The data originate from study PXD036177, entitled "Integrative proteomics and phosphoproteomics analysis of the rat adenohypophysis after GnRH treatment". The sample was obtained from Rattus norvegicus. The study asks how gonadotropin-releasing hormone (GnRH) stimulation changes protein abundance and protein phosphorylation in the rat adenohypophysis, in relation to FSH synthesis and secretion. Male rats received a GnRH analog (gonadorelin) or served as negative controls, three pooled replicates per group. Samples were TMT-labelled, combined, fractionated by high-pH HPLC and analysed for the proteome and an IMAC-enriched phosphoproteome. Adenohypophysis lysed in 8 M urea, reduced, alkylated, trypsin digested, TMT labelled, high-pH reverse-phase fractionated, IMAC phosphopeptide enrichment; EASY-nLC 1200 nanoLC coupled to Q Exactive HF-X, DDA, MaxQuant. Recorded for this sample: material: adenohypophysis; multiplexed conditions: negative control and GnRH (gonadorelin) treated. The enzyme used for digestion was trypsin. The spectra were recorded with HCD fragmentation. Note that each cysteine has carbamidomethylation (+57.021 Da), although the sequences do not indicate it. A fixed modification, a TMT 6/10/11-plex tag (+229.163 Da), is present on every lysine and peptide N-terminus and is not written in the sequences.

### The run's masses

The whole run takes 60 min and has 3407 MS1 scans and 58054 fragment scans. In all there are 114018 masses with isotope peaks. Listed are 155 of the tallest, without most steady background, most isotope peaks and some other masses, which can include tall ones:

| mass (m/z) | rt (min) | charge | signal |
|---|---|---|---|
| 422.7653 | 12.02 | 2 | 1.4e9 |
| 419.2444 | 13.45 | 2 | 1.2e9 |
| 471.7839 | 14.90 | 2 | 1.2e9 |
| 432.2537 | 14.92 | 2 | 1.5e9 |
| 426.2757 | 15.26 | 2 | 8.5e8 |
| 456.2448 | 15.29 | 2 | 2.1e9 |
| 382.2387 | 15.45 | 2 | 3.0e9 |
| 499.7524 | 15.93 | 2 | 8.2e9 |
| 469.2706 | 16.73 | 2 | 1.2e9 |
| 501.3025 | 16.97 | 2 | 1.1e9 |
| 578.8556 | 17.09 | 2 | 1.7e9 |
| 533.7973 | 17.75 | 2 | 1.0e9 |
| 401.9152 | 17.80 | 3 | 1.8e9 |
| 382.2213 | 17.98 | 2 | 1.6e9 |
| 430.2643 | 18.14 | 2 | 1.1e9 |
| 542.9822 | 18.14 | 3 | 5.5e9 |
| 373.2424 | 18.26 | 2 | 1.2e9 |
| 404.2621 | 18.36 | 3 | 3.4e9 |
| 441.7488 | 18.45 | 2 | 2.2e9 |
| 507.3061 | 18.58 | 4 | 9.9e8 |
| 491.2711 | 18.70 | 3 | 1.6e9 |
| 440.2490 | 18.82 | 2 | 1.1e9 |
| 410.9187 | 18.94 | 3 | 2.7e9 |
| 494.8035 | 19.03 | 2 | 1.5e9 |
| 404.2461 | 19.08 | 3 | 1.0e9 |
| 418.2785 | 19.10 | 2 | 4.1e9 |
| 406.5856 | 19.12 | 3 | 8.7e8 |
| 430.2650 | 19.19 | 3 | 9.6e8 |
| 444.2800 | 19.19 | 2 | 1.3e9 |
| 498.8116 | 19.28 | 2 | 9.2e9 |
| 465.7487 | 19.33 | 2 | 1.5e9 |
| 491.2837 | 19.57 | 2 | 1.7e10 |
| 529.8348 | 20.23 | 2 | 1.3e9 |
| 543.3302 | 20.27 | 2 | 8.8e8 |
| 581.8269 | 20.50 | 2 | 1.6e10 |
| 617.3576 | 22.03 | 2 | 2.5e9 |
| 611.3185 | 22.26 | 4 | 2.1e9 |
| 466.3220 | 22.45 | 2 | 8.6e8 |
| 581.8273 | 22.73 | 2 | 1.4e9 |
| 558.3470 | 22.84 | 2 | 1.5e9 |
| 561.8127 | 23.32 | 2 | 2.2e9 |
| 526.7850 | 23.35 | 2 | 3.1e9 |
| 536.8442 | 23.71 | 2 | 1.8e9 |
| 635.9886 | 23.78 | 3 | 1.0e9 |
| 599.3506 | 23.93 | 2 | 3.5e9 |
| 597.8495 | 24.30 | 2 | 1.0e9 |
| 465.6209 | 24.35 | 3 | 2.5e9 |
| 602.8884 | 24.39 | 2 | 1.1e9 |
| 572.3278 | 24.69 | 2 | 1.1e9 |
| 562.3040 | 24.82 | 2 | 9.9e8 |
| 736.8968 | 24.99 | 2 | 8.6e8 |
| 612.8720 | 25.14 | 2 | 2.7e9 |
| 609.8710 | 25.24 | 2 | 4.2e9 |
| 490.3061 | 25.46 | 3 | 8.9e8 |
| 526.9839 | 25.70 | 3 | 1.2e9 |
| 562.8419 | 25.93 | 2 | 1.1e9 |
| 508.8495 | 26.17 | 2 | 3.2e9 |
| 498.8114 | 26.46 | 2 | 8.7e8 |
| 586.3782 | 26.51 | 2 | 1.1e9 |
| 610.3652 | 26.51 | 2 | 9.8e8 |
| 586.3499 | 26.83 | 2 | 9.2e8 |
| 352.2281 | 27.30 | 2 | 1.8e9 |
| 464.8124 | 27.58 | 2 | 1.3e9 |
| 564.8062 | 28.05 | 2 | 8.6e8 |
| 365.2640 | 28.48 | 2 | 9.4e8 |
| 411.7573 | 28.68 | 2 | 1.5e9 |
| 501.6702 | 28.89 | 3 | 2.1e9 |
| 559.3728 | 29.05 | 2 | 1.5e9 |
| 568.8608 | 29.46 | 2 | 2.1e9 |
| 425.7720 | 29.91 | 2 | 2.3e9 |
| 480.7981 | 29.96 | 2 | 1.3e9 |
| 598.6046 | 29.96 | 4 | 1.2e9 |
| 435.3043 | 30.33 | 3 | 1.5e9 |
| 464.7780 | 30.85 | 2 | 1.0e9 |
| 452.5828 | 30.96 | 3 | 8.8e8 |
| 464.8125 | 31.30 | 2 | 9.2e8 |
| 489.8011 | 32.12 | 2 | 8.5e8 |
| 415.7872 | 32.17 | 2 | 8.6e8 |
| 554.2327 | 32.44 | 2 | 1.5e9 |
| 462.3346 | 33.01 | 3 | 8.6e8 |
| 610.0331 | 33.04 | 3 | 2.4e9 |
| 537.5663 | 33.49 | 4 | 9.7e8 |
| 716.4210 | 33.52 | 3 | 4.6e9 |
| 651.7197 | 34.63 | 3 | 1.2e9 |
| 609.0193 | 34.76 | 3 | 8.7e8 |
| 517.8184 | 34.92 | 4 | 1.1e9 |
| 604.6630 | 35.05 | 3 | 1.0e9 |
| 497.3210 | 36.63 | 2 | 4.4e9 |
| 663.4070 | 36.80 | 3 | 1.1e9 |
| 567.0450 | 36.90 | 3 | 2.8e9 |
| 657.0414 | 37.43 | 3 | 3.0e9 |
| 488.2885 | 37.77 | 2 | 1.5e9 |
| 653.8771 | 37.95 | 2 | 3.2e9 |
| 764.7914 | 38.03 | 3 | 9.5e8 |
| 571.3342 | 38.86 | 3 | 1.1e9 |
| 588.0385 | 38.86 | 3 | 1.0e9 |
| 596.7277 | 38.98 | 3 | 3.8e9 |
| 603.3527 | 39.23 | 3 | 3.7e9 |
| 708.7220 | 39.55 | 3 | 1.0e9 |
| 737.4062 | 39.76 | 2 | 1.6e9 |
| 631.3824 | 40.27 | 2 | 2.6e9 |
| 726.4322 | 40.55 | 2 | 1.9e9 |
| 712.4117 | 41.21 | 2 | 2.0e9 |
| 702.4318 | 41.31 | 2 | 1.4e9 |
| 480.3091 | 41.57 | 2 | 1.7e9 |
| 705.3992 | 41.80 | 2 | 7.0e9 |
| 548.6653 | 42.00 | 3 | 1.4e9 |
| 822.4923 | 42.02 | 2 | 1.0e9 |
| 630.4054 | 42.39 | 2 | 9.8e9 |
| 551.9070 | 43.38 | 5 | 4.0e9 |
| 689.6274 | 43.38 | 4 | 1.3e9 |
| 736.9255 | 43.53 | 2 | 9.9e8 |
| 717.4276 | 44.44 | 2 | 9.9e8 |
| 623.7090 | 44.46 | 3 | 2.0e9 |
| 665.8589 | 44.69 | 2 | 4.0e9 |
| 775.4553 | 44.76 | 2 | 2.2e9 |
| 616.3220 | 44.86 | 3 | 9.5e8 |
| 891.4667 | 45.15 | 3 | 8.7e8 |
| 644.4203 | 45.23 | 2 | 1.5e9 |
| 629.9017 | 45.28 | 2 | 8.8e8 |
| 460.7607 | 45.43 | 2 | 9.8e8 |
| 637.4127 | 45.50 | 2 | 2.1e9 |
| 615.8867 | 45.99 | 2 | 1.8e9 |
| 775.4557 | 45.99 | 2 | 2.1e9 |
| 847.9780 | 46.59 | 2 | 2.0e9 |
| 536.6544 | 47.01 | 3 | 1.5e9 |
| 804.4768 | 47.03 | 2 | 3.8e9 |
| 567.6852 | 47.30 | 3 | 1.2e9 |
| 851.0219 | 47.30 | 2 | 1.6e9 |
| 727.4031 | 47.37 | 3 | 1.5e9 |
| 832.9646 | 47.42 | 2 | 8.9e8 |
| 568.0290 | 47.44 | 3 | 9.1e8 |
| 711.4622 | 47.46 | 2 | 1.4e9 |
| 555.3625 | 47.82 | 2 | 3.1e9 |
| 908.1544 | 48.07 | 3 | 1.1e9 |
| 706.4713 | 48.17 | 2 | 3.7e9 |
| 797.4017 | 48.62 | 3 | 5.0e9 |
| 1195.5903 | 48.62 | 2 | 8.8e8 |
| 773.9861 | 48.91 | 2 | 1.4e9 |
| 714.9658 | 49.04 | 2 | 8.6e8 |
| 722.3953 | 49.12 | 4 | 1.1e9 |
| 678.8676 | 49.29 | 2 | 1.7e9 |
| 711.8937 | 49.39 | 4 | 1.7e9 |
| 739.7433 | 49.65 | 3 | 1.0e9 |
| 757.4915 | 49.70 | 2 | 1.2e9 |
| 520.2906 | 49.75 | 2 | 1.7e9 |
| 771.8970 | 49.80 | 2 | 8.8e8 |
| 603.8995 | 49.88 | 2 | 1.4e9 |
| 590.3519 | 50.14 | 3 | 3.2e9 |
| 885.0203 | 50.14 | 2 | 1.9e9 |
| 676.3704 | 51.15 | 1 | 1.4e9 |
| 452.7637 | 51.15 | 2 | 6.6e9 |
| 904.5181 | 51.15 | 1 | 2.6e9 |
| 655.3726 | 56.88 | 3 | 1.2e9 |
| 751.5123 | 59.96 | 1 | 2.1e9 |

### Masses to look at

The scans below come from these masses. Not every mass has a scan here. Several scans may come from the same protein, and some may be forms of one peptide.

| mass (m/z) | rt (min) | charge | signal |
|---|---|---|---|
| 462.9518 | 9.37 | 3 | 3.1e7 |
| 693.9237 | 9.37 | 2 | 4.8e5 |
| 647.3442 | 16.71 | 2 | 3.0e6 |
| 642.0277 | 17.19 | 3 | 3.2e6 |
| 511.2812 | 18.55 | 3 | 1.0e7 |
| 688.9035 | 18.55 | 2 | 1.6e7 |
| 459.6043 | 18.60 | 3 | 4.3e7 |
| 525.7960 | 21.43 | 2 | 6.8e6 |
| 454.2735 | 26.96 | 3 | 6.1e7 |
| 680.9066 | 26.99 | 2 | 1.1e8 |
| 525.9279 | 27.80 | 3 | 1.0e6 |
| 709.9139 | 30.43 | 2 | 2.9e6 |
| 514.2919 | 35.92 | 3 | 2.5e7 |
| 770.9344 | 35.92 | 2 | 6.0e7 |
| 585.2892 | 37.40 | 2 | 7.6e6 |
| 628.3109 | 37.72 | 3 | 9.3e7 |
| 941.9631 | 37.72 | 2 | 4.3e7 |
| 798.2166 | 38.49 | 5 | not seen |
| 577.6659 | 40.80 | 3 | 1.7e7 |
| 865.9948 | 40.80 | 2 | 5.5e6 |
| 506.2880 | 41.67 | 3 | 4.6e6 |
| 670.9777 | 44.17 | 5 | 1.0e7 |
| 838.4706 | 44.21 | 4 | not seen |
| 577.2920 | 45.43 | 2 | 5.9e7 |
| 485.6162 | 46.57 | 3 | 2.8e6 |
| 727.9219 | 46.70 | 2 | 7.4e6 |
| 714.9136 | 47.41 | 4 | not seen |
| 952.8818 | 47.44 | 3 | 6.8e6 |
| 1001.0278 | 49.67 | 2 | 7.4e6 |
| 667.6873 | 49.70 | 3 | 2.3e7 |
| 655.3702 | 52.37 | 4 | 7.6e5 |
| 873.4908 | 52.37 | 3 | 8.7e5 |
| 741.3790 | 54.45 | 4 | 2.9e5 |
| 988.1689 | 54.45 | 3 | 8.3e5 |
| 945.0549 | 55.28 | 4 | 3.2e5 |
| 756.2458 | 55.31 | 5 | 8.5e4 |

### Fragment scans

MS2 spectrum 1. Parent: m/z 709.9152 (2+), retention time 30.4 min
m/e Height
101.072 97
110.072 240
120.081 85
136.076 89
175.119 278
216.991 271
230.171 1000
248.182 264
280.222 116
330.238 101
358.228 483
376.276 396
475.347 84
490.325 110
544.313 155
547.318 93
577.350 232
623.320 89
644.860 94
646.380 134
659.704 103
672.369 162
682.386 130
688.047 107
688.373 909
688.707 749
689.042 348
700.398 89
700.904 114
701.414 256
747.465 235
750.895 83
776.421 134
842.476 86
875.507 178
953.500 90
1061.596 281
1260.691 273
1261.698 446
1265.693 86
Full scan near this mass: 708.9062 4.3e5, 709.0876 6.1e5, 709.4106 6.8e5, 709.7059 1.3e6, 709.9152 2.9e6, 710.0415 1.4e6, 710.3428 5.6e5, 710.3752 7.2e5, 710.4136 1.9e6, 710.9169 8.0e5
Fragment annotation: 376.276: y1+, 490.325: y2+, 577.350: y3+, 747.465: y5+, 875.507: y6+, 1061.596: y7+, 358.228: b1+, 544.313: b2+, 672.369: b3+, 842.476: b5+, 330.238: a1+, 700.904: parent-H2O++, 101.072: immonium Q, 230.171: tag ion
Ranking:
- QWQGISNK, firm
Source protein: LOC687105 protein (Arhgef16, B2GUW2)

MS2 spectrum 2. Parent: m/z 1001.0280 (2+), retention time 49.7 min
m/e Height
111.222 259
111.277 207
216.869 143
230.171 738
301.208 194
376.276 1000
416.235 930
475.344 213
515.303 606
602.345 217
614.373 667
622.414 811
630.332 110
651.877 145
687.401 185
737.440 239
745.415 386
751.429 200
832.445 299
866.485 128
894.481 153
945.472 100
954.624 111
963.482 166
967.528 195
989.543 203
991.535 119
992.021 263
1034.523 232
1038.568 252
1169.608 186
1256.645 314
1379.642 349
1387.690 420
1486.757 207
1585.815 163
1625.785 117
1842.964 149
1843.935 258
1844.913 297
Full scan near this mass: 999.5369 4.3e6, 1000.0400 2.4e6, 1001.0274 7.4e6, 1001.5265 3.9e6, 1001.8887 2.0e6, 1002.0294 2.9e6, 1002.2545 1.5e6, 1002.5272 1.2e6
Fragment annotation: 376.276: y1+, 475.344: y2+, 622.414: y3+, 737.440: y4+, 866.485: y5+, 967.528: y6+, 1038.568: y7+, 1169.608: y8+, 1256.645: y9+, 1387.690: y10+, 1486.757: y11+, 1585.815: y12+, 301.208: b1+, 416.235: b2+, 515.303: b3+, 614.373: b4+, 745.415: b5+, 832.445: b6+, 963.482: b7+, 1034.523: b8+, 1379.642: b11+, 1625.785: b13+, 945.472: b7-H2O+, 992.021: parent-H2O++, 230.171: tag ion
Ranking:
- ADVVMSMATEDFVK, firm
Source protein: Hydroxysteroid dehydrogenase-like protein 2 (Hsdl2, Q4V8F9)

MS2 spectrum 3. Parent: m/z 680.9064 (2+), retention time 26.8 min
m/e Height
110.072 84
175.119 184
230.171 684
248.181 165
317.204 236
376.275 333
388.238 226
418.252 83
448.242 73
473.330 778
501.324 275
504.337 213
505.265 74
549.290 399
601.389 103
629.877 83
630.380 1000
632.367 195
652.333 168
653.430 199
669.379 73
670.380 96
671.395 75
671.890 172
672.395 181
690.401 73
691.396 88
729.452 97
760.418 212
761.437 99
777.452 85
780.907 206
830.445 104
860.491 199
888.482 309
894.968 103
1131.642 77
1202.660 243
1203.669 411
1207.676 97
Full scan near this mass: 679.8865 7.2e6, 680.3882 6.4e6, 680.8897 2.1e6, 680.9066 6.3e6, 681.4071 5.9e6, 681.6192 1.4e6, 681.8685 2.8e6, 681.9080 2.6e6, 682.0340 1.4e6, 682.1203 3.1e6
Fragment annotation: 376.275: y1+, 473.330: y2+, 601.389: y3+, 729.452: y4+, 860.491: y5+, 317.204: b1+, 388.238: b2+, 501.324: b3+, 632.367: b4+, 760.418: b5+, 888.482: b6+, 671.890: parent-H2O++, 672.395: parent-NH3++, 230.171: tag ion
Ranking:
- SALMQQPK, firm
Source protein: Peptidylglycine alpha-amidating monooxygenase (Pam, P14925)

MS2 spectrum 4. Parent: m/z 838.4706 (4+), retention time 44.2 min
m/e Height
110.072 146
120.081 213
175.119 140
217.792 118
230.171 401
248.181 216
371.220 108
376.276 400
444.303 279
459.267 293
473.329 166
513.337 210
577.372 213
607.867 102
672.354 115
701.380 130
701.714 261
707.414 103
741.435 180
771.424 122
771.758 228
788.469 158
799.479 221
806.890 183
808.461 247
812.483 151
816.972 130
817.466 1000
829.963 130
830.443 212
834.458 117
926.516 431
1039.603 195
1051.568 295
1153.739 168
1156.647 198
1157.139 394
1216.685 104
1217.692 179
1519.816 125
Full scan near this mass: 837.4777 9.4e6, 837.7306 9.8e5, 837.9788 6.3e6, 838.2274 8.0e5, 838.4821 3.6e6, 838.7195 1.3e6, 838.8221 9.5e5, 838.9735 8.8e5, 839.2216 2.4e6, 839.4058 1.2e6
Fragment annotation: 376.276: y1+, 513.337: y2+, 707.414: y4+, 1051.568: y14++, 701.380: y14+++, 1156.647: y16++, 771.424: y16+++, 444.303: b2+, 741.435: b5+, 812.483: b6+, 926.516: b7+, 1039.603: b8+, 110.072: immonium H, 230.171: tag ion, 701.714: y14+++ iso1, 771.758: y16+++ iso1
Ranking:
- TIPAEANIPIPVKPDMVMMHGHHK, good
Source protein: Peptidylglycine alpha-amidating monooxygenase (Pam, P14925)

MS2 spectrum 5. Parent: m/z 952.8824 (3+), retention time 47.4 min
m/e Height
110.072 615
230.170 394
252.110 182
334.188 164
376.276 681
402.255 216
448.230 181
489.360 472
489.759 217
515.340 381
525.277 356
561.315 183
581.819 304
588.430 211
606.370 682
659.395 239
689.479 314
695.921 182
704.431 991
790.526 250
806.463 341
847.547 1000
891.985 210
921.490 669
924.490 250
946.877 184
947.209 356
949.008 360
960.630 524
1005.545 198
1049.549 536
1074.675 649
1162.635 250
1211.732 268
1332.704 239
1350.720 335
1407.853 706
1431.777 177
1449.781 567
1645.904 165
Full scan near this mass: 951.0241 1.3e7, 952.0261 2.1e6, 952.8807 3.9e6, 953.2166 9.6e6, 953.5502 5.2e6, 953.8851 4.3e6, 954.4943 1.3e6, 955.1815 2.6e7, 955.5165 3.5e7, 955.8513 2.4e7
Fragment annotation: 376.276: y1+, 489.360: y2+, 588.430: y3+, 689.479: y4+, 790.526: y5+, 847.547: y6+, 960.630: y7+, 1074.675: y8+, 1211.732: y9+, 606.370: y9++, 1407.853: y11+, 704.431: y11++, 402.255: b2+, 515.340: b3+, 659.395: b5+, 806.463: b6+, 921.490: b7+, 1049.549: b9+, 1162.635: b10+, 1350.720: b12+, 1449.781: b13+, 1645.904: b15+, 891.985: b16++, 949.008: b17++, 1005.545: b18++, 695.921: y11-NH3++, 1332.704: b12-H2O+, 1431.777: b13-H2O+, 946.877: parent-H2O+++, 947.209: parent-NH3+++, 252.110: int HN, 334.188: int PVH, 448.230: int PVHN, 561.315: int PVHNL, 110.072: immonium H, 230.170: tag ion
Ranking:
- TAIGSFN[Deamidated]GALSTVPVHNLGTTVIK, firm
Source protein: Acetyl-CoA acetyltransferase, cytosolic (Acat2, Q5XI22)

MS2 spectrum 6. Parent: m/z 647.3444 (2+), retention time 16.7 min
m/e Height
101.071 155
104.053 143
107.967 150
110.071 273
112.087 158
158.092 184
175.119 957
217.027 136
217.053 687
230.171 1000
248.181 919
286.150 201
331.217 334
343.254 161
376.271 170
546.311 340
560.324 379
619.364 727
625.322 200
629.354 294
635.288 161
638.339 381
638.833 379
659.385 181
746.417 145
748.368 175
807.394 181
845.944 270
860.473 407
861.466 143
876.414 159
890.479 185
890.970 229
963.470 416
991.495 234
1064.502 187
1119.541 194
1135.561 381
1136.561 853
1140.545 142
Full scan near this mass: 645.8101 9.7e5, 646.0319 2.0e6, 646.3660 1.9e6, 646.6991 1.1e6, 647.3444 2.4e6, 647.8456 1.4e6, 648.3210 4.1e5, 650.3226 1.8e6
Fragment annotation: 175.119: y1+, 635.288: y6+, 748.368: y7+, 963.470: y9+, 331.217: b1+, 546.311: b3+, 659.385: b4+, 746.417: b5+, 860.473: b7+, 991.495: b8+, 158.092: y1-NH3+, 286.150: y2-NH3+, 638.339: parent-H2O++, 638.833: parent-NH3++, 101.071: immonium Q, 104.053: immonium M, 112.087: immonium R-NH3, 230.171: tag ion
Ranking:
- TSQLSGGMQR, firm
Source protein: P-type phospholipid transporter (Abca1, A0A8I5ZLK5)

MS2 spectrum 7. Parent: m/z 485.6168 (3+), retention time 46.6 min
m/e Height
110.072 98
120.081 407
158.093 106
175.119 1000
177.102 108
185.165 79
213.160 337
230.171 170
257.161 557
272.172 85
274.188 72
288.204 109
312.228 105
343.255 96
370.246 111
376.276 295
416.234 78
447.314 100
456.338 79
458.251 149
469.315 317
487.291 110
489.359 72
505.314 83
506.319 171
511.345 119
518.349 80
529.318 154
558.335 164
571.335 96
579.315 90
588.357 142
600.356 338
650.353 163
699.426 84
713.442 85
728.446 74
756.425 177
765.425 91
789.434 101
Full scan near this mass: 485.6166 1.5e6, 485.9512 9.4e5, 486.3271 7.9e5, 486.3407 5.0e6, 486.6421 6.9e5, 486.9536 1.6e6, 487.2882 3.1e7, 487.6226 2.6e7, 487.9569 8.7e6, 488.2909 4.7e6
Fragment annotation: 175.119: y1+, 272.172: y2+, 458.251: y3+, 571.335: y4+, 756.425: y6+, 416.234: b2+, 529.318: b3+, 600.356: b4+, 699.426: b5+, 158.093: y1-NH3+, 230.171: tag ion
Ranking:
- GEIAVNALWPR, firm
Source protein: Hydroxysteroid dehydrogenase-like protein 2 (Hsdl2, Q4V8F9)

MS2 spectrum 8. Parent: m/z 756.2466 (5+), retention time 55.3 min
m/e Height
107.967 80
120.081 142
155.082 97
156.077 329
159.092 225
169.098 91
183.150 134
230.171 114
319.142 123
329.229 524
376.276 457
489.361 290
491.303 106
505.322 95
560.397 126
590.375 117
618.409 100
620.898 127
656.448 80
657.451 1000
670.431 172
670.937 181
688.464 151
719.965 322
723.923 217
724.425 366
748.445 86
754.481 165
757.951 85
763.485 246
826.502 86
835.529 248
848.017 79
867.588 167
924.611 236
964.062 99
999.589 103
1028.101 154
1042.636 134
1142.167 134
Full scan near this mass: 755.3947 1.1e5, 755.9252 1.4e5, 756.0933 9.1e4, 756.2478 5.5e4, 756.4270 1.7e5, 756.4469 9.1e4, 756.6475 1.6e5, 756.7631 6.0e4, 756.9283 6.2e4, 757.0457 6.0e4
Fragment annotation: 376.276: y1+, 489.361: y2+, 560.397: y3+, 657.451: y4+, 329.229: y4++, 867.588: y6+, 924.611: y7+, 620.898: b7++, 670.431: b8++, 719.965: b9++, 763.485: b10++, 964.062: b13++, 999.589: b14++, 1028.101: b15++, 754.481: b10-H2O++, 155.082: int GP, 169.098: int PA, 159.092: immonium W, 230.171: tag ion, 670.937: b8++ iso1
Ranking:
- MLKPLAQVVSWSQAGVEPSVMGVGPIPAIK, good
Source protein: Acetyl-CoA acetyltransferase, cytosolic (Acat2, Q5XI22)

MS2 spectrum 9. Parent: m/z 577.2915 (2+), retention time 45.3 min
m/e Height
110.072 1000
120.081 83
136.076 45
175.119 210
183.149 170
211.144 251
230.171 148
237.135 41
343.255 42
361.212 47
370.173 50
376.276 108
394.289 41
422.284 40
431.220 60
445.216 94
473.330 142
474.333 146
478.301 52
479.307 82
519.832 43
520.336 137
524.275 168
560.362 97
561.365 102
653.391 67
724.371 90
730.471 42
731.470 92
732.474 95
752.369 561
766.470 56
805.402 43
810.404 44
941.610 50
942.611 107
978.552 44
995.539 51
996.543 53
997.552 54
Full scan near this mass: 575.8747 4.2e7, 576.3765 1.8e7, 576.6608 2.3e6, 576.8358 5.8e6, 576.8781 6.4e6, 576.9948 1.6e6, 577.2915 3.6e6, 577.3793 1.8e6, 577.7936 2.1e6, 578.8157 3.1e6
Fragment annotation: 361.212: b1+, 524.275: b2+, 752.369: b4+, 445.216: b5++, 724.371: a4+, 237.135: int HV, 110.072: immonium H, 120.081: immonium F, 136.076: immonium Y, 230.171: tag ion
Ranking:
- MYPMHVF, good
Source protein: Peptidylglycine alpha-amidating monooxygenase (Pam, P14925)

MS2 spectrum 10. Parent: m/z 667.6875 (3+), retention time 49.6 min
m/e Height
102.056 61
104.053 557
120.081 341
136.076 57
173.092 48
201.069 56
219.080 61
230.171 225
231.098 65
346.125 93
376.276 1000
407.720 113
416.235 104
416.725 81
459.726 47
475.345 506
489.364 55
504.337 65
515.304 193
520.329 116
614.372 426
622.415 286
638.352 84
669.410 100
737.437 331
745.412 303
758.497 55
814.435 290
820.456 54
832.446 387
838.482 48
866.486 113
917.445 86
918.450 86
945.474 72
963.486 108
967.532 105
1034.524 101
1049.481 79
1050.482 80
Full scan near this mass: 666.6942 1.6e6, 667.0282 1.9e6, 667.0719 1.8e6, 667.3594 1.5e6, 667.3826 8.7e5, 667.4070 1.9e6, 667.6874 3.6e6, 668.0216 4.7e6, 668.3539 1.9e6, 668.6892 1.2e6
The same neutral mass as scan 2, in a different charge state and at about the same time. Shared peaks include that scan's b7+, b8+, y1+, y2+, y3+, y4+, y5+ and y6+.
Fragment annotation: 376.276: y1+, 475.345: y2+, 622.415: y3+, 737.437: y4+, 866.486: y5+, 967.532: y6+, 416.235: b2+, 515.304: b3+, 614.372: b4+, 745.412: b5+, 832.446: b6+, 963.486: b7+, 1034.524: b8+, 814.435: b6-H2O+, 945.474: b7-H2O+, 173.092: int AT, 201.069: int MS-H2O, 219.080: int MS, 231.098: int TE, 346.125: int TED, 102.056: immonium E, 104.053: immonium M, 120.081: immonium F, 230.171: tag ion
Ranking:
- ADVVMSMATEDFVK, firm
Source protein: Hydroxysteroid dehydrogenase-like protein 2 (Hsdl2, Q4V8F9)

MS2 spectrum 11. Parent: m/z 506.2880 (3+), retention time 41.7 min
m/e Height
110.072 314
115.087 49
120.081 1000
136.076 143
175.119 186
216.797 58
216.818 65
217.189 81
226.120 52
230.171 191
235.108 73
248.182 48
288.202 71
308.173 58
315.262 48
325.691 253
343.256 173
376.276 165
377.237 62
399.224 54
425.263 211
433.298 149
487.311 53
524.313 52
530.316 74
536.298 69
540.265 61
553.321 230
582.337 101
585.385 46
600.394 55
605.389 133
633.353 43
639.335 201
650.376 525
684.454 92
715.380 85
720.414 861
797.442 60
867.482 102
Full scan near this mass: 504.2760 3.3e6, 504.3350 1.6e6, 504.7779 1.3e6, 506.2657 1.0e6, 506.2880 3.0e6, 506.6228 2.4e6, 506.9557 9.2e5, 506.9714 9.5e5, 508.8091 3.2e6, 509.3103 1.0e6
Fragment annotation: 175.119: y1+, 288.202: y2+, 425.263: y3+, 553.321: y4+, 650.376: y5+, 325.691: y5++, 797.442: y6+, 399.224: y6++, 343.256: b1+, 605.389: b3+, 720.414: b4+, 867.482: b5+, 536.298: y4-NH3+, 633.353: y5-NH3+, 315.262: a1+, 226.120: int PQ, 110.072: immonium H, 120.081: immonium F, 136.076: immonium Y, 230.171: tag ion
Ranking:
- LYVDFPQHLR, firm
Source protein: Signal transducer and activator of transcription (Stat6, A0ABK0M257)

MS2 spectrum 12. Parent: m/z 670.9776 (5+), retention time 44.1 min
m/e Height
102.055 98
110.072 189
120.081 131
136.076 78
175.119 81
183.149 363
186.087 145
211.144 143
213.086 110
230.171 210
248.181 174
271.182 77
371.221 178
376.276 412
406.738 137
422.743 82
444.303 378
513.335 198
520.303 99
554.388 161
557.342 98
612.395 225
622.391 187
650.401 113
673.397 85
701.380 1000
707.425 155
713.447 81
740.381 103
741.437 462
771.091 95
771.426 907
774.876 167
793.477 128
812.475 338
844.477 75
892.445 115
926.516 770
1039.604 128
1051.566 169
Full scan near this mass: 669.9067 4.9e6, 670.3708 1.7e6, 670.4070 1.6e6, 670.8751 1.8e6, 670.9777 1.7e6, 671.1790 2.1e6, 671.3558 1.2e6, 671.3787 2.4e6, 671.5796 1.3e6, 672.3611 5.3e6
The same neutral mass as scan 4, at another charge and at about the same time. Recurring here: scan 4's b7+, b8+, y1+, y2+, y4+, y14++, y14+++ and y16+++.
Fragment annotation: 376.276: y1+, 513.335: y2+, 650.401: y3+, 707.425: y4+, 844.477: y5+, 422.743: y5++, 774.876: y11++, 1051.566: y14++, 701.380: y14+++, 771.426: y16+++, 444.303: b2+, 612.395: b4+, 741.437: b5+, 812.475: b6+, 926.516: b7+, 1039.604: b8+, 183.149: int IP-CO, 186.087: int AN, 211.144: int IP, 213.086: int PD, 554.388: int PVK, 102.055: immonium E, 110.072: immonium H, 230.171: tag ion
Ranking:
- TIPAEANIPIPVKPDMVMMHGHHK, firm
Source protein: Peptidylglycine alpha-amidating monooxygenase (Pam, P14925)

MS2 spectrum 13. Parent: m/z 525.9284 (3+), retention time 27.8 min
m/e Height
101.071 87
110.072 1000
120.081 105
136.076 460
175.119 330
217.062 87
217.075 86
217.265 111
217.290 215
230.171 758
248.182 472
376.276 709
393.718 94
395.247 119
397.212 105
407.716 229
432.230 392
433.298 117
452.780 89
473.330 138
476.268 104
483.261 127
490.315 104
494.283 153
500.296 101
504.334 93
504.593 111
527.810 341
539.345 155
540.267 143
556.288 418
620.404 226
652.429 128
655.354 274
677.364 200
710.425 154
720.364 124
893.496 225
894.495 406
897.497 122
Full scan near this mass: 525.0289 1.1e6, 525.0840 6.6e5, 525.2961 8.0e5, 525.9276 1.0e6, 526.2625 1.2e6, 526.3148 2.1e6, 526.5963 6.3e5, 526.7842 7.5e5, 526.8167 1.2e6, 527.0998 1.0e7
Fragment annotation: 175.119: y1+, 556.288: y4+, 655.354: y5+, 540.267: b2+, 476.268: b2-CH4SO+, 720.364: b4-CH4SO+, 504.593: parent-CH4SO+++, 110.072: immonium H, 120.081: immonium F, 136.076: immonium Y, 230.171: tag ion
Ranking:
- M[Oxidation]YPM[Oxidation]HVFAYR, good
Source protein: Peptidylglycine alpha-amidating monooxygenase (Pam, P14925)

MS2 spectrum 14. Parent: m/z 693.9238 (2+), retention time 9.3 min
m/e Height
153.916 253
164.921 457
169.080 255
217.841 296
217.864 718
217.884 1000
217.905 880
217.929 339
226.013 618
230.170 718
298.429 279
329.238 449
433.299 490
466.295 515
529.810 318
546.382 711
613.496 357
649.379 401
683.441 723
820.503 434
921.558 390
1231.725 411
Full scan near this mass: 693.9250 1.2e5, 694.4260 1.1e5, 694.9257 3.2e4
Fragment annotation: 433.299: y2+, 546.382: y3+, 683.441: y4+, 820.503: y5+, 921.558: y6+, 529.810: y7++, 329.238: b1+, 466.295: b2+, 230.170: tag ion
Ranking:
- VHTHHLGK, firm
Source protein: Peptidylglycine alpha-amidating monooxygenase (Pam, P14925)

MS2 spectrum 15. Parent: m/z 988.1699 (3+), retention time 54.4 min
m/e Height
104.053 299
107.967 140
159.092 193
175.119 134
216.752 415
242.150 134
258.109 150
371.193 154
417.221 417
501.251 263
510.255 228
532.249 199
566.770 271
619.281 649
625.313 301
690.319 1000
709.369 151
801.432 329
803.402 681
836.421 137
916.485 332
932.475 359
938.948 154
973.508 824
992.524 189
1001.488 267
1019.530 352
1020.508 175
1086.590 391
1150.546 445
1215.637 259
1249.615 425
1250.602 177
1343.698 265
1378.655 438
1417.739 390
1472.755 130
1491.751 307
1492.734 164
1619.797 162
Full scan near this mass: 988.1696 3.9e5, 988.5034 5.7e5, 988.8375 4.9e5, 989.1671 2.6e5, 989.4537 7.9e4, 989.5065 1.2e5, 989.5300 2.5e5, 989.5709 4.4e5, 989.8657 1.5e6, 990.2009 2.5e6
Fragment annotation: 175.119: y1+, 417.221: y3+, 532.249: y4+, 619.281: y5+, 690.319: y6+, 803.402: y7+, 916.485: y8+, 973.508: y9+, 1086.590: y10+, 1215.637: y11+, 1343.698: y12+, 801.432: b6+, 932.475: b7+, 1150.546: b9+, 1249.615: b10+, 1378.655: b11+, 1491.751: b12+, 1619.797: b13+, 1001.488: b8-H2O+, 242.150: int LQ, 258.109: int QE, 371.193: int ELQ, 104.053: immonium M
Ranking:
- QDLSGAMSMVELQQELGLLASDNQR, firm
Source protein: ADP-ribosylation factor like GTPase 10 (Arl10, A0A8I6AS90)

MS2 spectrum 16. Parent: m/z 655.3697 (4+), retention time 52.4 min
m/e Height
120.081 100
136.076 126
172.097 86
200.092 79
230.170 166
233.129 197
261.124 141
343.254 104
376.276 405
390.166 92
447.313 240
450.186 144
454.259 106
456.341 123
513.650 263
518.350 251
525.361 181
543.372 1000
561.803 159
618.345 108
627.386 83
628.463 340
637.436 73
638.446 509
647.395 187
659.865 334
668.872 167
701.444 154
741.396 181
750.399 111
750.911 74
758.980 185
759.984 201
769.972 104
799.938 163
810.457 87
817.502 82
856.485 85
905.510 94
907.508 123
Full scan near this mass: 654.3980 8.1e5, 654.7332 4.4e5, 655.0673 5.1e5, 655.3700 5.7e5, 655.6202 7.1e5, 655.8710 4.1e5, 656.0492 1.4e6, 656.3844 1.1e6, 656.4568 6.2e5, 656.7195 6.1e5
Fragment annotation: 376.276: y1+, 447.313: y2+, 518.350: y3+, 647.395: y4+, 810.457: y5+, 907.508: y6+, 454.259: y6++, 343.254: b1+, 561.803: b8++, 618.345: b9++, 668.872: b10++, 750.399: b11++, 799.938: b12++, 659.865: b10-H2O++, 741.396: b11-H2O++, 543.372: a3+, 233.129: int PY-CO, 261.124: int PY, 390.166: int PYE, 136.076: immonium Y, 230.170: tag ion
Ranking:
- LVEDIGHELTYVLPYEAAK, firm
Source protein: P-type phospholipid transporter (Abca1, A0A8I5ZLK5)

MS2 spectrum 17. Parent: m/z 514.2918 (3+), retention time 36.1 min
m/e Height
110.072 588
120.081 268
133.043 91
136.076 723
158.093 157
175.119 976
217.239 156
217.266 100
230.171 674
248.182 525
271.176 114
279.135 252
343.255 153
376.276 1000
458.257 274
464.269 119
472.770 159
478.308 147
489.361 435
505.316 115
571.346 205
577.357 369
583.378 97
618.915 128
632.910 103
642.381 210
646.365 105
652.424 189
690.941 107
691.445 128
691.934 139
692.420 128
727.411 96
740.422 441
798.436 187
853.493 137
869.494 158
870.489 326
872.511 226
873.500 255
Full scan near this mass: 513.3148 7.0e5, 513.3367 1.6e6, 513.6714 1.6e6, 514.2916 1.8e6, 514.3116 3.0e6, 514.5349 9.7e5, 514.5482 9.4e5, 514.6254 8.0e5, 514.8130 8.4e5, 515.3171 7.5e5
Fragment annotation: 376.276: y1+, 489.361: y2+, 652.424: y3+, 458.257: b2+, 571.346: b3+, 642.381: b4+, 133.043: immonium C(cam), 136.076: immonium Y, 230.171: tag ion
Ranking:
- NNLASCYLK, firm
Source protein: Kinesin light chain (Klc2, A0A8I5Y868) (or a close relative)

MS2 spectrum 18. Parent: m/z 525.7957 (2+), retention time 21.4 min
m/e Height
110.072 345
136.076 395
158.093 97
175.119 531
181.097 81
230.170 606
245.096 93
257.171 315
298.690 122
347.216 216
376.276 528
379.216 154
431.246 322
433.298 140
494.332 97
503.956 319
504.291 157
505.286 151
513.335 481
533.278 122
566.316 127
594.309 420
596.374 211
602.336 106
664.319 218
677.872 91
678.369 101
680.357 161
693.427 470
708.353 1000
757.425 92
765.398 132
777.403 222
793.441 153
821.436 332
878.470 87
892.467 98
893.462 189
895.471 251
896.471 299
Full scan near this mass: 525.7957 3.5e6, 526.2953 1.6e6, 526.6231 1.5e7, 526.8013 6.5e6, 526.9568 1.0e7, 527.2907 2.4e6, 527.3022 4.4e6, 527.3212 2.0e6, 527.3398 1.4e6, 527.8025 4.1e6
Fragment annotation: 175.119: y1+, 533.278: b3+, 664.319: b4+, 777.403: b5+, 158.093: y1-NH3+, 505.286: a3+, 230.170: tag ion
Ranking:
- SSEMLVR, good
Source protein: Kinesin light chain (Klc2, A0A8I5Y868)
Likely also present: SNYNLPM[Oxidation]HK, 3+, precursor 526.62. Ions: 376.276: y1+, 431.246: b2+, 513.335: y2+, 594.309: b3+, 708.353: b4+, 757.425: y4+, 821.436: b5+

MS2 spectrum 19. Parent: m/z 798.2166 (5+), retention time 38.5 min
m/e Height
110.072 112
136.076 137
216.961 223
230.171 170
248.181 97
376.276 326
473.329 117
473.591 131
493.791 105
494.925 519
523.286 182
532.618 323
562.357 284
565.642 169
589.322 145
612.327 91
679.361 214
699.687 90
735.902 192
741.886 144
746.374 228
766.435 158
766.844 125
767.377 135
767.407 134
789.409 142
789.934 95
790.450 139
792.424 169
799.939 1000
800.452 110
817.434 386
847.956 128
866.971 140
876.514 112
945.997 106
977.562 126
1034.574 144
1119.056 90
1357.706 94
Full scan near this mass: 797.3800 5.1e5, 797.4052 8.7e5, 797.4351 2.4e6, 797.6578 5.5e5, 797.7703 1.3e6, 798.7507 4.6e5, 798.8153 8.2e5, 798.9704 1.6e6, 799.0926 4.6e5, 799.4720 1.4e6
Fragment annotation: 376.276: y1+, 562.357: y2+, 876.514: y5+, 977.562: y6+, 1357.706: y10+, 679.361: y10++, 735.902: y11++, 817.434: y12++, 866.971: y13++, 945.997: y15++, 493.791: b4++, 741.886: b8++, 494.925: b8+++, 532.618: b9+++, 847.956: b10++, 565.642: b10+++, 589.322: b11+++, 699.687: b14+++, 789.409: b9-H2O++, 1119.056: b16-H2O++, 110.072: immonium H, 136.076: immonium Y, 230.171: tag ion
Ranking:
- KHFDM[Oxidation]PHDIVASEDGTVYIGDAHTNTVWK, firm
Source protein: Peptidylglycine alpha-amidating monooxygenase (Pam, P14925)

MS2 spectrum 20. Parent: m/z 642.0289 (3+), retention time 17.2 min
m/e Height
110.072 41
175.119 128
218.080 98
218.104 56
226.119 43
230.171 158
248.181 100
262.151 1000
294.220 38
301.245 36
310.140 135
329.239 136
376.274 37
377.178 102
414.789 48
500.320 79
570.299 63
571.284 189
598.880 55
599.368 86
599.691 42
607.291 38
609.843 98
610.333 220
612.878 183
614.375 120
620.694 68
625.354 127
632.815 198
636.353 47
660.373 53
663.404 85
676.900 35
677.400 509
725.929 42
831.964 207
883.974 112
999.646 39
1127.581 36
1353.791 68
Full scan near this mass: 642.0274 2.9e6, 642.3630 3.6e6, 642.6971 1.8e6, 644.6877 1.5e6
Fragment annotation: 175.119: y1+, 262.151: y2+, 377.178: y3+, 571.284: y5+, 294.220: b1++, 414.789: b3++, 500.320: b6++, 612.878: b8++, 1353.791: b9+, 677.400: b9++, 725.929: b10++, 831.964: b12++, 636.353: parent-NH3+++, 226.119: int PQ, 310.140: int PPN[Deamidated], 230.171: tag ion
Ranking:
- KLQGGGPQEPPN[Deamidated]SR, firm
Source protein: Kinesin light chain (Klc2, A0A8I5Y868)

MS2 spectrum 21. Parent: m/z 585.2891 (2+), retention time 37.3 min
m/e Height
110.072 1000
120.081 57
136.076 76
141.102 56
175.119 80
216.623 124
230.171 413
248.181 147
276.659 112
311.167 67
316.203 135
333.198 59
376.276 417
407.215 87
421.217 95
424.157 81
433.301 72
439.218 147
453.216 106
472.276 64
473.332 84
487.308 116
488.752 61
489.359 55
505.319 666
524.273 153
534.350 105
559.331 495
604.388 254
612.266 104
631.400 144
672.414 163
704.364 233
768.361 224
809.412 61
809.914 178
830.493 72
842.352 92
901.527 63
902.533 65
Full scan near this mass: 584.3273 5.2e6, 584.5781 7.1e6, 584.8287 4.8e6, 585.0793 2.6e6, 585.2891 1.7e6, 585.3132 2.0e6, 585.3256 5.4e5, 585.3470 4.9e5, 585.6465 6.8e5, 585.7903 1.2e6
Fragment annotation: 524.273: b2+, 768.361: b4+, 453.216: b5++, 704.364: b4-CH4SO+, 110.072: immonium H, 120.081: immonium F, 136.076: immonium Y, 230.171: tag ion
Ranking:
- MYPM[Oxidation]HVF, speculative
Source protein: Peptidylglycine alpha-amidating monooxygenase (Pam, P14925), if the peptide is right

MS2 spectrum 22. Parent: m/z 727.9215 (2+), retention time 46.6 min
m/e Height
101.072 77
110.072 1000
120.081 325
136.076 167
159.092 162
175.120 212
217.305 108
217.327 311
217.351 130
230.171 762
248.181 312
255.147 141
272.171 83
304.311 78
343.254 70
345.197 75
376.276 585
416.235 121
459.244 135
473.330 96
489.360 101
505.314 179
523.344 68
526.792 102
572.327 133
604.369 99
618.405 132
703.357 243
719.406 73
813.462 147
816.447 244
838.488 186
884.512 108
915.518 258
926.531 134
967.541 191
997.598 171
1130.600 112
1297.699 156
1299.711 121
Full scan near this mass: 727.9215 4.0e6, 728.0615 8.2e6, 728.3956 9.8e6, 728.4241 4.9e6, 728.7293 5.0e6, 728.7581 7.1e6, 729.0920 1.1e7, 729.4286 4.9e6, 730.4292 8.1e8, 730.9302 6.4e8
Same neutral mass as scan 7, at another charge and at about the same time. Shared peaks include that scan's b2+, y1+ and y2+.
Fragment annotation: 175.120: y1+, 272.171: y2+, 926.531: y8+, 416.235: b2+, 813.462: b6+, 884.512: b7+, 997.598: b8+, 255.147: y2-NH3+, 719.406: parent-NH3++, 159.092: immonium W, 230.171: tag ion
Ranking:
- GEIAVNALWPR, firm
Source protein: Hydroxysteroid dehydrogenase-like protein 2 (Hsdl2, Q4V8F9)

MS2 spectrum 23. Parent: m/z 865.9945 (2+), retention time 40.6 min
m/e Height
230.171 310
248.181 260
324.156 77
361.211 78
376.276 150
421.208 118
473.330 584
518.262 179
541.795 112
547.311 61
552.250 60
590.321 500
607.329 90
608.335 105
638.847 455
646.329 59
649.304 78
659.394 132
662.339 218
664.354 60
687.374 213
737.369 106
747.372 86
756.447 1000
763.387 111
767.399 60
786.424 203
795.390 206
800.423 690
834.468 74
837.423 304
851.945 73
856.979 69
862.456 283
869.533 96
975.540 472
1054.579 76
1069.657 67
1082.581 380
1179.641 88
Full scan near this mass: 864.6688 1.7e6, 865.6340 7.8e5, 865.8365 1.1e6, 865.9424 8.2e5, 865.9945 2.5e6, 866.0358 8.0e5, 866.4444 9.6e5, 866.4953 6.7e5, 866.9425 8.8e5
Fragment annotation: 376.276: y1+, 659.394: y4+, 756.447: y5+, 869.533: y6+, 1069.657: y8+, 361.211: b1+, 547.311: b3+, 662.339: b4+, 763.387: b5+, 862.456: b6+, 975.540: b7+, 1054.579: b8-H2O+, 230.171: tag ion
Ranking:
- MSVDTVIPPGEK, firm
Source protein: Peptidylglycine alpha-amidating monooxygenase (Pam, P14925)

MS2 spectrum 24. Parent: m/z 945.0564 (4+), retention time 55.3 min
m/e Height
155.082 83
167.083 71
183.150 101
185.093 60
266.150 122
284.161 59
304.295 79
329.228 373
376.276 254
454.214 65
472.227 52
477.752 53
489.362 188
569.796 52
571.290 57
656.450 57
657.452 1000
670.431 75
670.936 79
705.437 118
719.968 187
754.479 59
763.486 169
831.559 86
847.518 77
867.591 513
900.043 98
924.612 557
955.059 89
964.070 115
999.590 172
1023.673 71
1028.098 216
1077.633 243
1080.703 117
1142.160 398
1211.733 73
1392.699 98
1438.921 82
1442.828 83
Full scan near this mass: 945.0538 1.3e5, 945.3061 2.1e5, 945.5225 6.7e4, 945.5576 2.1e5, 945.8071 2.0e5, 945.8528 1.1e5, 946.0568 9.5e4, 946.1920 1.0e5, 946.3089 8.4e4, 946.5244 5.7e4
Same neutral mass as scan 8, at another charge and at about the same time. Shared peaks include scan 8's b14++, b15++, y1+, y2+, y4+, y4++, y6+ and y7+.
Fragment annotation: 376.276: y1+, 489.362: y2+, 657.452: y4+, 329.228: y4++, 867.591: y6+, 924.612: y7+, 1023.673: y8+, 1080.703: y9+, 1211.733: y10+, 831.559: b3+, 670.431: b8++, 1438.921: b9+, 719.968: b9++, 763.486: b10++, 900.043: b12++, 964.070: b13++, 999.590: b14++, 1028.098: b15++, 1077.633: b16++, 1142.160: b17++, 754.479: b10-H2O++, 847.518: b11-H2O++, 955.059: b13-H2O++, 155.082: int GP, 167.083: int PS-H2O, 185.093: int PS, 266.150: int PSV-H2O, 284.161: int PSV, 472.227: int PSVMG, 571.290: int PSVMGV, 670.936: b8++ iso1
Ranking:
- MLKPLAQVVSWSQAGVEPSVMGVGPIPAIK, firm
Source protein: Acetyl-CoA acetyltransferase, cytosolic (Acat2, Q5XI22)

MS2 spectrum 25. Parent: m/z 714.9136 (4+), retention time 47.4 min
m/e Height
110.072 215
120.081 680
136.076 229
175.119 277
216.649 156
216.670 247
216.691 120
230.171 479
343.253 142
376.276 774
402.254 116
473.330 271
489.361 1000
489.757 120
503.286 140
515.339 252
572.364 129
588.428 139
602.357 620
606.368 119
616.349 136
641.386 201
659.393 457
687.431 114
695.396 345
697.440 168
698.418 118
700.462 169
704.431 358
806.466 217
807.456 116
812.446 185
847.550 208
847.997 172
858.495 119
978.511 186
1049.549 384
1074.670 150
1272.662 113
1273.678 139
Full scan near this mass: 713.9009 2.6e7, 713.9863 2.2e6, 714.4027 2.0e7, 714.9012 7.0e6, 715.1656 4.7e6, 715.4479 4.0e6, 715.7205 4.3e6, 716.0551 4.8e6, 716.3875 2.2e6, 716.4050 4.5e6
Same neutral mass as scan 5, at another charge and at about the same time. Shared peaks include that scan's b9+, y1+, y2+, y3+, y6+, y8+, y9++ and y11++.
Fragment annotation: 376.276: y1+, 489.361: y2+, 588.428: y3+, 847.550: y6+, 1074.670: y8+, 606.368: y9++, 704.431: y11++, 847.997: y14++, 402.254: b2+, 515.339: b3+, 572.364: b4+, 659.393: b5+, 806.466: b6+, 978.511: b8+, 1049.549: b9+, 641.386: b5-H2O+, 110.072: immonium H, 120.081: immonium F, 230.171: tag ion
Ranking:
- TAIGSFN[Deamidated]GALSTVPVHNLGTTVIK, good
Source protein: Acetyl-CoA acetyltransferase, cytosolic (Acat2, Q5XI22)

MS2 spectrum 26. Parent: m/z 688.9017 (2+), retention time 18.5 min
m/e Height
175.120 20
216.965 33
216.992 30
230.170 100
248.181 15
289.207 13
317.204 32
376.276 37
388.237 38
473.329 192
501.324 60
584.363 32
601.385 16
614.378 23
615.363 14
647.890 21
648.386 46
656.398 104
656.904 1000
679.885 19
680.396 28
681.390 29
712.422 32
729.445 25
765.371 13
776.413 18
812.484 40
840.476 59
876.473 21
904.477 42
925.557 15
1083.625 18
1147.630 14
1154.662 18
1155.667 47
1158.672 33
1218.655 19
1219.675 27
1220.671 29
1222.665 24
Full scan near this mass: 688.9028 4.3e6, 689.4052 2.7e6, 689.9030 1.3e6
Against scan 3, the neutral mass is about 15.99 Da heavier. Shared peaks include that scan's b1+, b2+, b3+, y1+, y2+, y3+ and y4+. Shifted by that mass: that scan's b5+ to 776.413, b6+ to 904.477, y5+ to 876.473.
Fragment annotation: 376.276: y1+, 473.329: y2+, 601.385: y3+, 729.445: y4+, 876.473: y5+, 317.204: b1+, 388.237: b2+, 501.324: b3+, 776.413: b5+, 904.477: b6+, 584.363: y3-NH3+, 712.422: y4-NH3+, 812.484: y5-CH4SO+, 840.476: b6-CH4SO+, 289.207: a1+, 656.904: parent-CH4SO++, 680.396: parent-NH3++, 230.170: tag ion
Ranking:
- SALM[Oxidation]QQPK, firm
Source protein: Peptidylglycine alpha-amidating monooxygenase (Pam, P14925)

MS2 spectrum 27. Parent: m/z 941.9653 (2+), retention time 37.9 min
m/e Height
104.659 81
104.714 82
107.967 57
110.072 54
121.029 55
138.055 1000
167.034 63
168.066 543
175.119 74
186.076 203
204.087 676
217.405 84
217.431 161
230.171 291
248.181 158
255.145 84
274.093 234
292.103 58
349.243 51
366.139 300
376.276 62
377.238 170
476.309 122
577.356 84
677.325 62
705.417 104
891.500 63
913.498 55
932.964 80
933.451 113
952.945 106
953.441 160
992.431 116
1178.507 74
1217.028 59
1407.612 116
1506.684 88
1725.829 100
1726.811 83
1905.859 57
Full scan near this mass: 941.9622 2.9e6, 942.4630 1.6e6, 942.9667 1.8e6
Fragment annotation: 175.119: y1+, 677.325: y7+, 992.431: y10+, 1178.507: y11+, 1407.612: y13+, 1506.684: y14+, 377.238: b1+, 476.309: b2+, 577.356: b3+, 705.417: b4+, 891.500: b5+, 255.145: y2-NH3+, 349.243: a1+, 932.964: parent-H2O++, 933.451: parent-NH3++, 230.171: tag ion
Ranking:
- FVTQWGEESSGSSPR, firm
Source protein: Peptidylglycine alpha-amidating monooxygenase (Pam, P14925)

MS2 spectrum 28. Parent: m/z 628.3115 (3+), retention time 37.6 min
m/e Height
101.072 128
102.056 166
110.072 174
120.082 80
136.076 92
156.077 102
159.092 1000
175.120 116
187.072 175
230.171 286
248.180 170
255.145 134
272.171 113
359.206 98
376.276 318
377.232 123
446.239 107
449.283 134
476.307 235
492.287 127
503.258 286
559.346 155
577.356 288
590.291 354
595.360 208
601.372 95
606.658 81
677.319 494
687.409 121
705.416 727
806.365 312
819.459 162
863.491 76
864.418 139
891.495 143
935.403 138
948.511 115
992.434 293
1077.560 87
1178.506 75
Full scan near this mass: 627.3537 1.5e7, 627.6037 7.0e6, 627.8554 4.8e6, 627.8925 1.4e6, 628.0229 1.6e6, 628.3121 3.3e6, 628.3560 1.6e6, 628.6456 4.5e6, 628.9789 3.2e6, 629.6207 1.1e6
Same neutral mass as scan 27, at another charge and at about the same time. Recurring here: that scan's b2+, b3+, b4+, b5+, y1+, y7+, y10+ and y11+.
Fragment annotation: 175.120: y1+, 272.171: y2+, 359.206: y3+, 446.239: y4+, 503.258: y5+, 590.291: y6+, 677.319: y7+, 806.365: y8+, 935.403: y9+, 992.434: y10+, 1178.506: y11+, 377.232: b1+, 476.307: b2+, 577.356: b3+, 705.416: b4+, 891.495: b5+, 948.511: b6+, 1077.560: b7+, 255.145: y2-NH3+, 559.346: b3-H2O+, 687.409: b4-H2O+, 187.072: int GE, 101.072: immonium Q, 102.056: immonium E, 120.082: immonium F, 159.092: immonium W, 230.171: tag ion
Ranking:
- FVTQWGEESSGSSPR, firm
Source protein: Peptidylglycine alpha-amidating monooxygenase (Pam, P14925)

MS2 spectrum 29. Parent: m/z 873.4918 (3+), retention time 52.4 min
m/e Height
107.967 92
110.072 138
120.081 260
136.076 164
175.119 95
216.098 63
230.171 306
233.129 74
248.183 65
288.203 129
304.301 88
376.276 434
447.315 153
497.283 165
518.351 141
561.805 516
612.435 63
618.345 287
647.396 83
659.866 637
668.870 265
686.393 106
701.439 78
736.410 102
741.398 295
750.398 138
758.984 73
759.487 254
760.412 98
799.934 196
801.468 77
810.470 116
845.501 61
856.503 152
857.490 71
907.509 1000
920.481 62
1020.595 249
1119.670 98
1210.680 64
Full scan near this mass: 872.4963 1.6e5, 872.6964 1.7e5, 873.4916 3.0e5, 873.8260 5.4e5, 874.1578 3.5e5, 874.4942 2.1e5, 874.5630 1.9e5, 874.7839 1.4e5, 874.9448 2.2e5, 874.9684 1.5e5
Same neutral mass as scan 16, in a different charge state and at about the same time. Recurring here: that scan's b10++, b11++, b12++, y1+, y2+, y3+, y4+ and y6+.
Fragment annotation: 376.276: y1+, 447.315: y2+, 518.351: y3+, 647.396: y4+, 907.509: y6+, 1020.595: y7+, 1119.670: y8+, 686.393: b4+, 856.503: b6+, 497.283: b7++, 561.805: b8++, 618.345: b9++, 668.870: b10++, 750.398: b11++, 799.934: b12++, 659.866: b10-H2O++, 741.398: b11-H2O++, 110.072: immonium H, 136.076: immonium Y, 230.171: tag ion
Ranking:
- LVEDIGHELTYVLPYEAAK, firm
Source protein: P-type phospholipid transporter (Abca1, A0A8I5ZLK5)

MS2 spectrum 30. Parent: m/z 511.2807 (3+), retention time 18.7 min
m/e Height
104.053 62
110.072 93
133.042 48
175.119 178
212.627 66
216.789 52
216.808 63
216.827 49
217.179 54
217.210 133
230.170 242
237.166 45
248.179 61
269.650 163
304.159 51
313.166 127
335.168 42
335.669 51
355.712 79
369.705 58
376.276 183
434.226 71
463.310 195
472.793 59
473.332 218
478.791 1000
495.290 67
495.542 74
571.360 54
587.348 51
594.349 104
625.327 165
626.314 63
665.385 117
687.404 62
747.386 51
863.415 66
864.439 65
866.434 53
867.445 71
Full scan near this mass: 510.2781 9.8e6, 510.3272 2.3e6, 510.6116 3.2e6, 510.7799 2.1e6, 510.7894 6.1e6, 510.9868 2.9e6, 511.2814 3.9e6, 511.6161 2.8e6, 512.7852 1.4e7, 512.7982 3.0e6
Fragment annotation: 376.276: y1+, 463.310: y2+, 594.349: y3+, 665.385: y4+, 212.627: b2++, 625.327: b4+, 313.166: b4++, 369.705: b5++, 867.445: b6+, 434.226: b6++, 304.159: b4-H2O++, 104.053: immonium M, 110.072: immonium H, 230.170: tag ion
Ranking:
- HGSNLEAMSK, firm
Source protein: Acetyl-CoA acetyltransferase, cytosolic (Acat2, Q5XI22)

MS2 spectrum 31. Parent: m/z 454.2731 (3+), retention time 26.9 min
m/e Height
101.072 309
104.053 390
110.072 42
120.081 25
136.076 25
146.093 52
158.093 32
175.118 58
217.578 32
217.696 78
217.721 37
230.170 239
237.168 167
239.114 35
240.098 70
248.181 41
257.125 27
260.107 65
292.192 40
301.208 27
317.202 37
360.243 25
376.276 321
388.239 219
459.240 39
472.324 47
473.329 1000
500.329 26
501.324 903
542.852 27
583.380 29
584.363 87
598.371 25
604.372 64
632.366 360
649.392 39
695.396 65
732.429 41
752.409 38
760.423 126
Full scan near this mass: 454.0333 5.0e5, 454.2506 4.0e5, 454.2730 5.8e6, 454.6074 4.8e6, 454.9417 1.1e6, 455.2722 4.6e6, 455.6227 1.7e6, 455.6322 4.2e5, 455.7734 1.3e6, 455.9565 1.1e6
The same neutral mass as scan 3, in a different charge state and at about the same time. The peaks in common include scan 3's b1+, b2+, b3+, b4+, b5+, y1+ and y2+.
Fragment annotation: 376.276: y1+, 473.329: y2+, 237.168: y2++, 317.202: b1+, 388.239: b2+, 501.324: b3+, 632.366: b4+, 760.423: b5+, 583.380: y3-H2O+, 584.363: y3-NH3+, 360.243: a2+, 604.372: a4+, 732.429: a5+, 257.125: int QQ, 260.107: int MQ, 101.072: immonium Q, 104.053: immonium M, 230.170: tag ion
Ranking:
- SALMQQPK, firm
Source protein: Peptidylglycine alpha-amidating monooxygenase (Pam, P14925)

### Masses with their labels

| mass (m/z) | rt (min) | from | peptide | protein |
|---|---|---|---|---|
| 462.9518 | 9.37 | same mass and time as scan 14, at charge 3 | VHTHHLGK | Pam |
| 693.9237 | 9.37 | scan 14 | VHTHHLGK | Pam |
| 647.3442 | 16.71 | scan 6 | TSQLSGGMQR | Abca1 |
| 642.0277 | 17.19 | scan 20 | KLQGGGPQEPPN[Deamidated]SR | Klc2 |
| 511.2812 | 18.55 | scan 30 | HGSNLEAMSK | Acat2 |
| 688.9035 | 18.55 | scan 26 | SALM[Oxidation]QQPK | Pam |
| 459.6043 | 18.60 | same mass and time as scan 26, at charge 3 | SALM[Oxidation]QQPK | Pam |
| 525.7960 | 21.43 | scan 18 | SSEMLVR | Klc2 |
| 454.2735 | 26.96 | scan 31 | SALMQQPK | Pam |
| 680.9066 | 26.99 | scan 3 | SALMQQPK | Pam |
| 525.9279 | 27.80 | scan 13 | M[Oxidation]YPM[Oxidation]HVFAYR | Pam |
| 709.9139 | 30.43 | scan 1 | QWQGISNK | Arhgef16 |
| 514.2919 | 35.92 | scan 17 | NNLASCYLK | Klc2 (or a close relative) |
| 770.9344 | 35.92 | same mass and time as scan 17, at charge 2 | NNLASCYLK | Klc2 (or a close relative) |
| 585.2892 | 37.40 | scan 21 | MYPM[Oxidation]HVF (only a guess) | Pam, if the peptide is right |
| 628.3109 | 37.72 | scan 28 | FVTQWGEESSGSSPR | Pam |
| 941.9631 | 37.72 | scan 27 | FVTQWGEESSGSSPR | Pam |
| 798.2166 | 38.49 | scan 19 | KHFDM[Oxidation]PHDIVASEDGTVYIGDAHTNTVWK | Pam |
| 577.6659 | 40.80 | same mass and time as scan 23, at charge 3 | MSVDTVIPPGEK | Pam |
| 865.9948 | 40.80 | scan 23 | MSVDTVIPPGEK | Pam |
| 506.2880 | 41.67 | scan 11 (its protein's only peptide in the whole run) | LYVDFPQHLR | Stat6 (rests on one peptide) |
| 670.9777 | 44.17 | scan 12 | TIPAEANIPIPVKPDMVMMHGHHK | Pam |
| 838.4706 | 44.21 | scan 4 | TIPAEANIPIPVKPDMVMMHGHHK | Pam |
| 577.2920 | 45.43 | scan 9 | MYPMHVF | Pam |
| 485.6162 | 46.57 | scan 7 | GEIAVNALWPR | Hsdl2 |
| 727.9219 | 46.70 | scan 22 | GEIAVNALWPR | Hsdl2 |
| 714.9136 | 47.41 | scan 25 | TAIGSFN[Deamidated]GALSTVPVHNLGTTVIK | Acat2 |
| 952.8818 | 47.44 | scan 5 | TAIGSFN[Deamidated]GALSTVPVHNLGTTVIK | Acat2 |
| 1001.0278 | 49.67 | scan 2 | ADVVMSMATEDFVK | Hsdl2 |
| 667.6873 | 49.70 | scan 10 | ADVVMSMATEDFVK | Hsdl2 |
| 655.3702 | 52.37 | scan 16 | LVEDIGHELTYVLPYEAAK | Abca1 |
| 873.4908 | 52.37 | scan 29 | LVEDIGHELTYVLPYEAAK | Abca1 |
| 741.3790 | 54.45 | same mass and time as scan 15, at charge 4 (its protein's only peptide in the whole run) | QDLSGAMSMVELQQELGLLASDNQR | Arl10 (rests on one peptide) |
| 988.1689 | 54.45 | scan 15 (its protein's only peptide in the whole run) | QDLSGAMSMVELQQELGLLASDNQR | Arl10 (rests on one peptide) |
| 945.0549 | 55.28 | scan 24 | MLKPLAQVVSWSQAGVEPSVMGVGPIPAIK | Acat2 |
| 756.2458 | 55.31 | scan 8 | MLKPLAQVVSWSQAGVEPSVMGVGPIPAIK | Acat2 |

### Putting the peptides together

- Scans 2, 7, 10 and 22: 2 peptides of Hydroxysteroid dehydrogenase-like protein 2 (Hsdl2, Q4V8F9). These scans cover residues 188-198 and 471-484 of its 524 residues.
- Scans 3, 4, 9, 12, 13, 14, 19, 23, 26, 27, 28 and 31: 8 peptides of Peptidylglycine alpha-amidating monooxygenase (Pam, P14925). These scans cover residues 208-219, 231-248, 345-368, 376-383, 668-682 and 780-808 of its 976 residues. Scan 21 may belong here too.
- Scans 5, 8, 24, 25 and 30: 3 peptides of Acetyl-CoA acetyltransferase, cytosolic (Acat2, Q5XI22). These scans cover residues 16-39, 224-233 and 273-302 of its 397 residues.
- Scans 6, 16 and 29: 2 peptides of P-type phospholipid transporter (Abca1, A0A8I5ZLK5). These scans cover residues 1030-1039 and 1198-1216 of its 2263 residues.
- Scans 17, 18 and 20: 3 peptides of Kinesin light chain (Klc2, A0A8I5Y868). These scans cover residues 440-448 and 626-646 of its 692 residues. 1 of the peptides could also come from a close relative.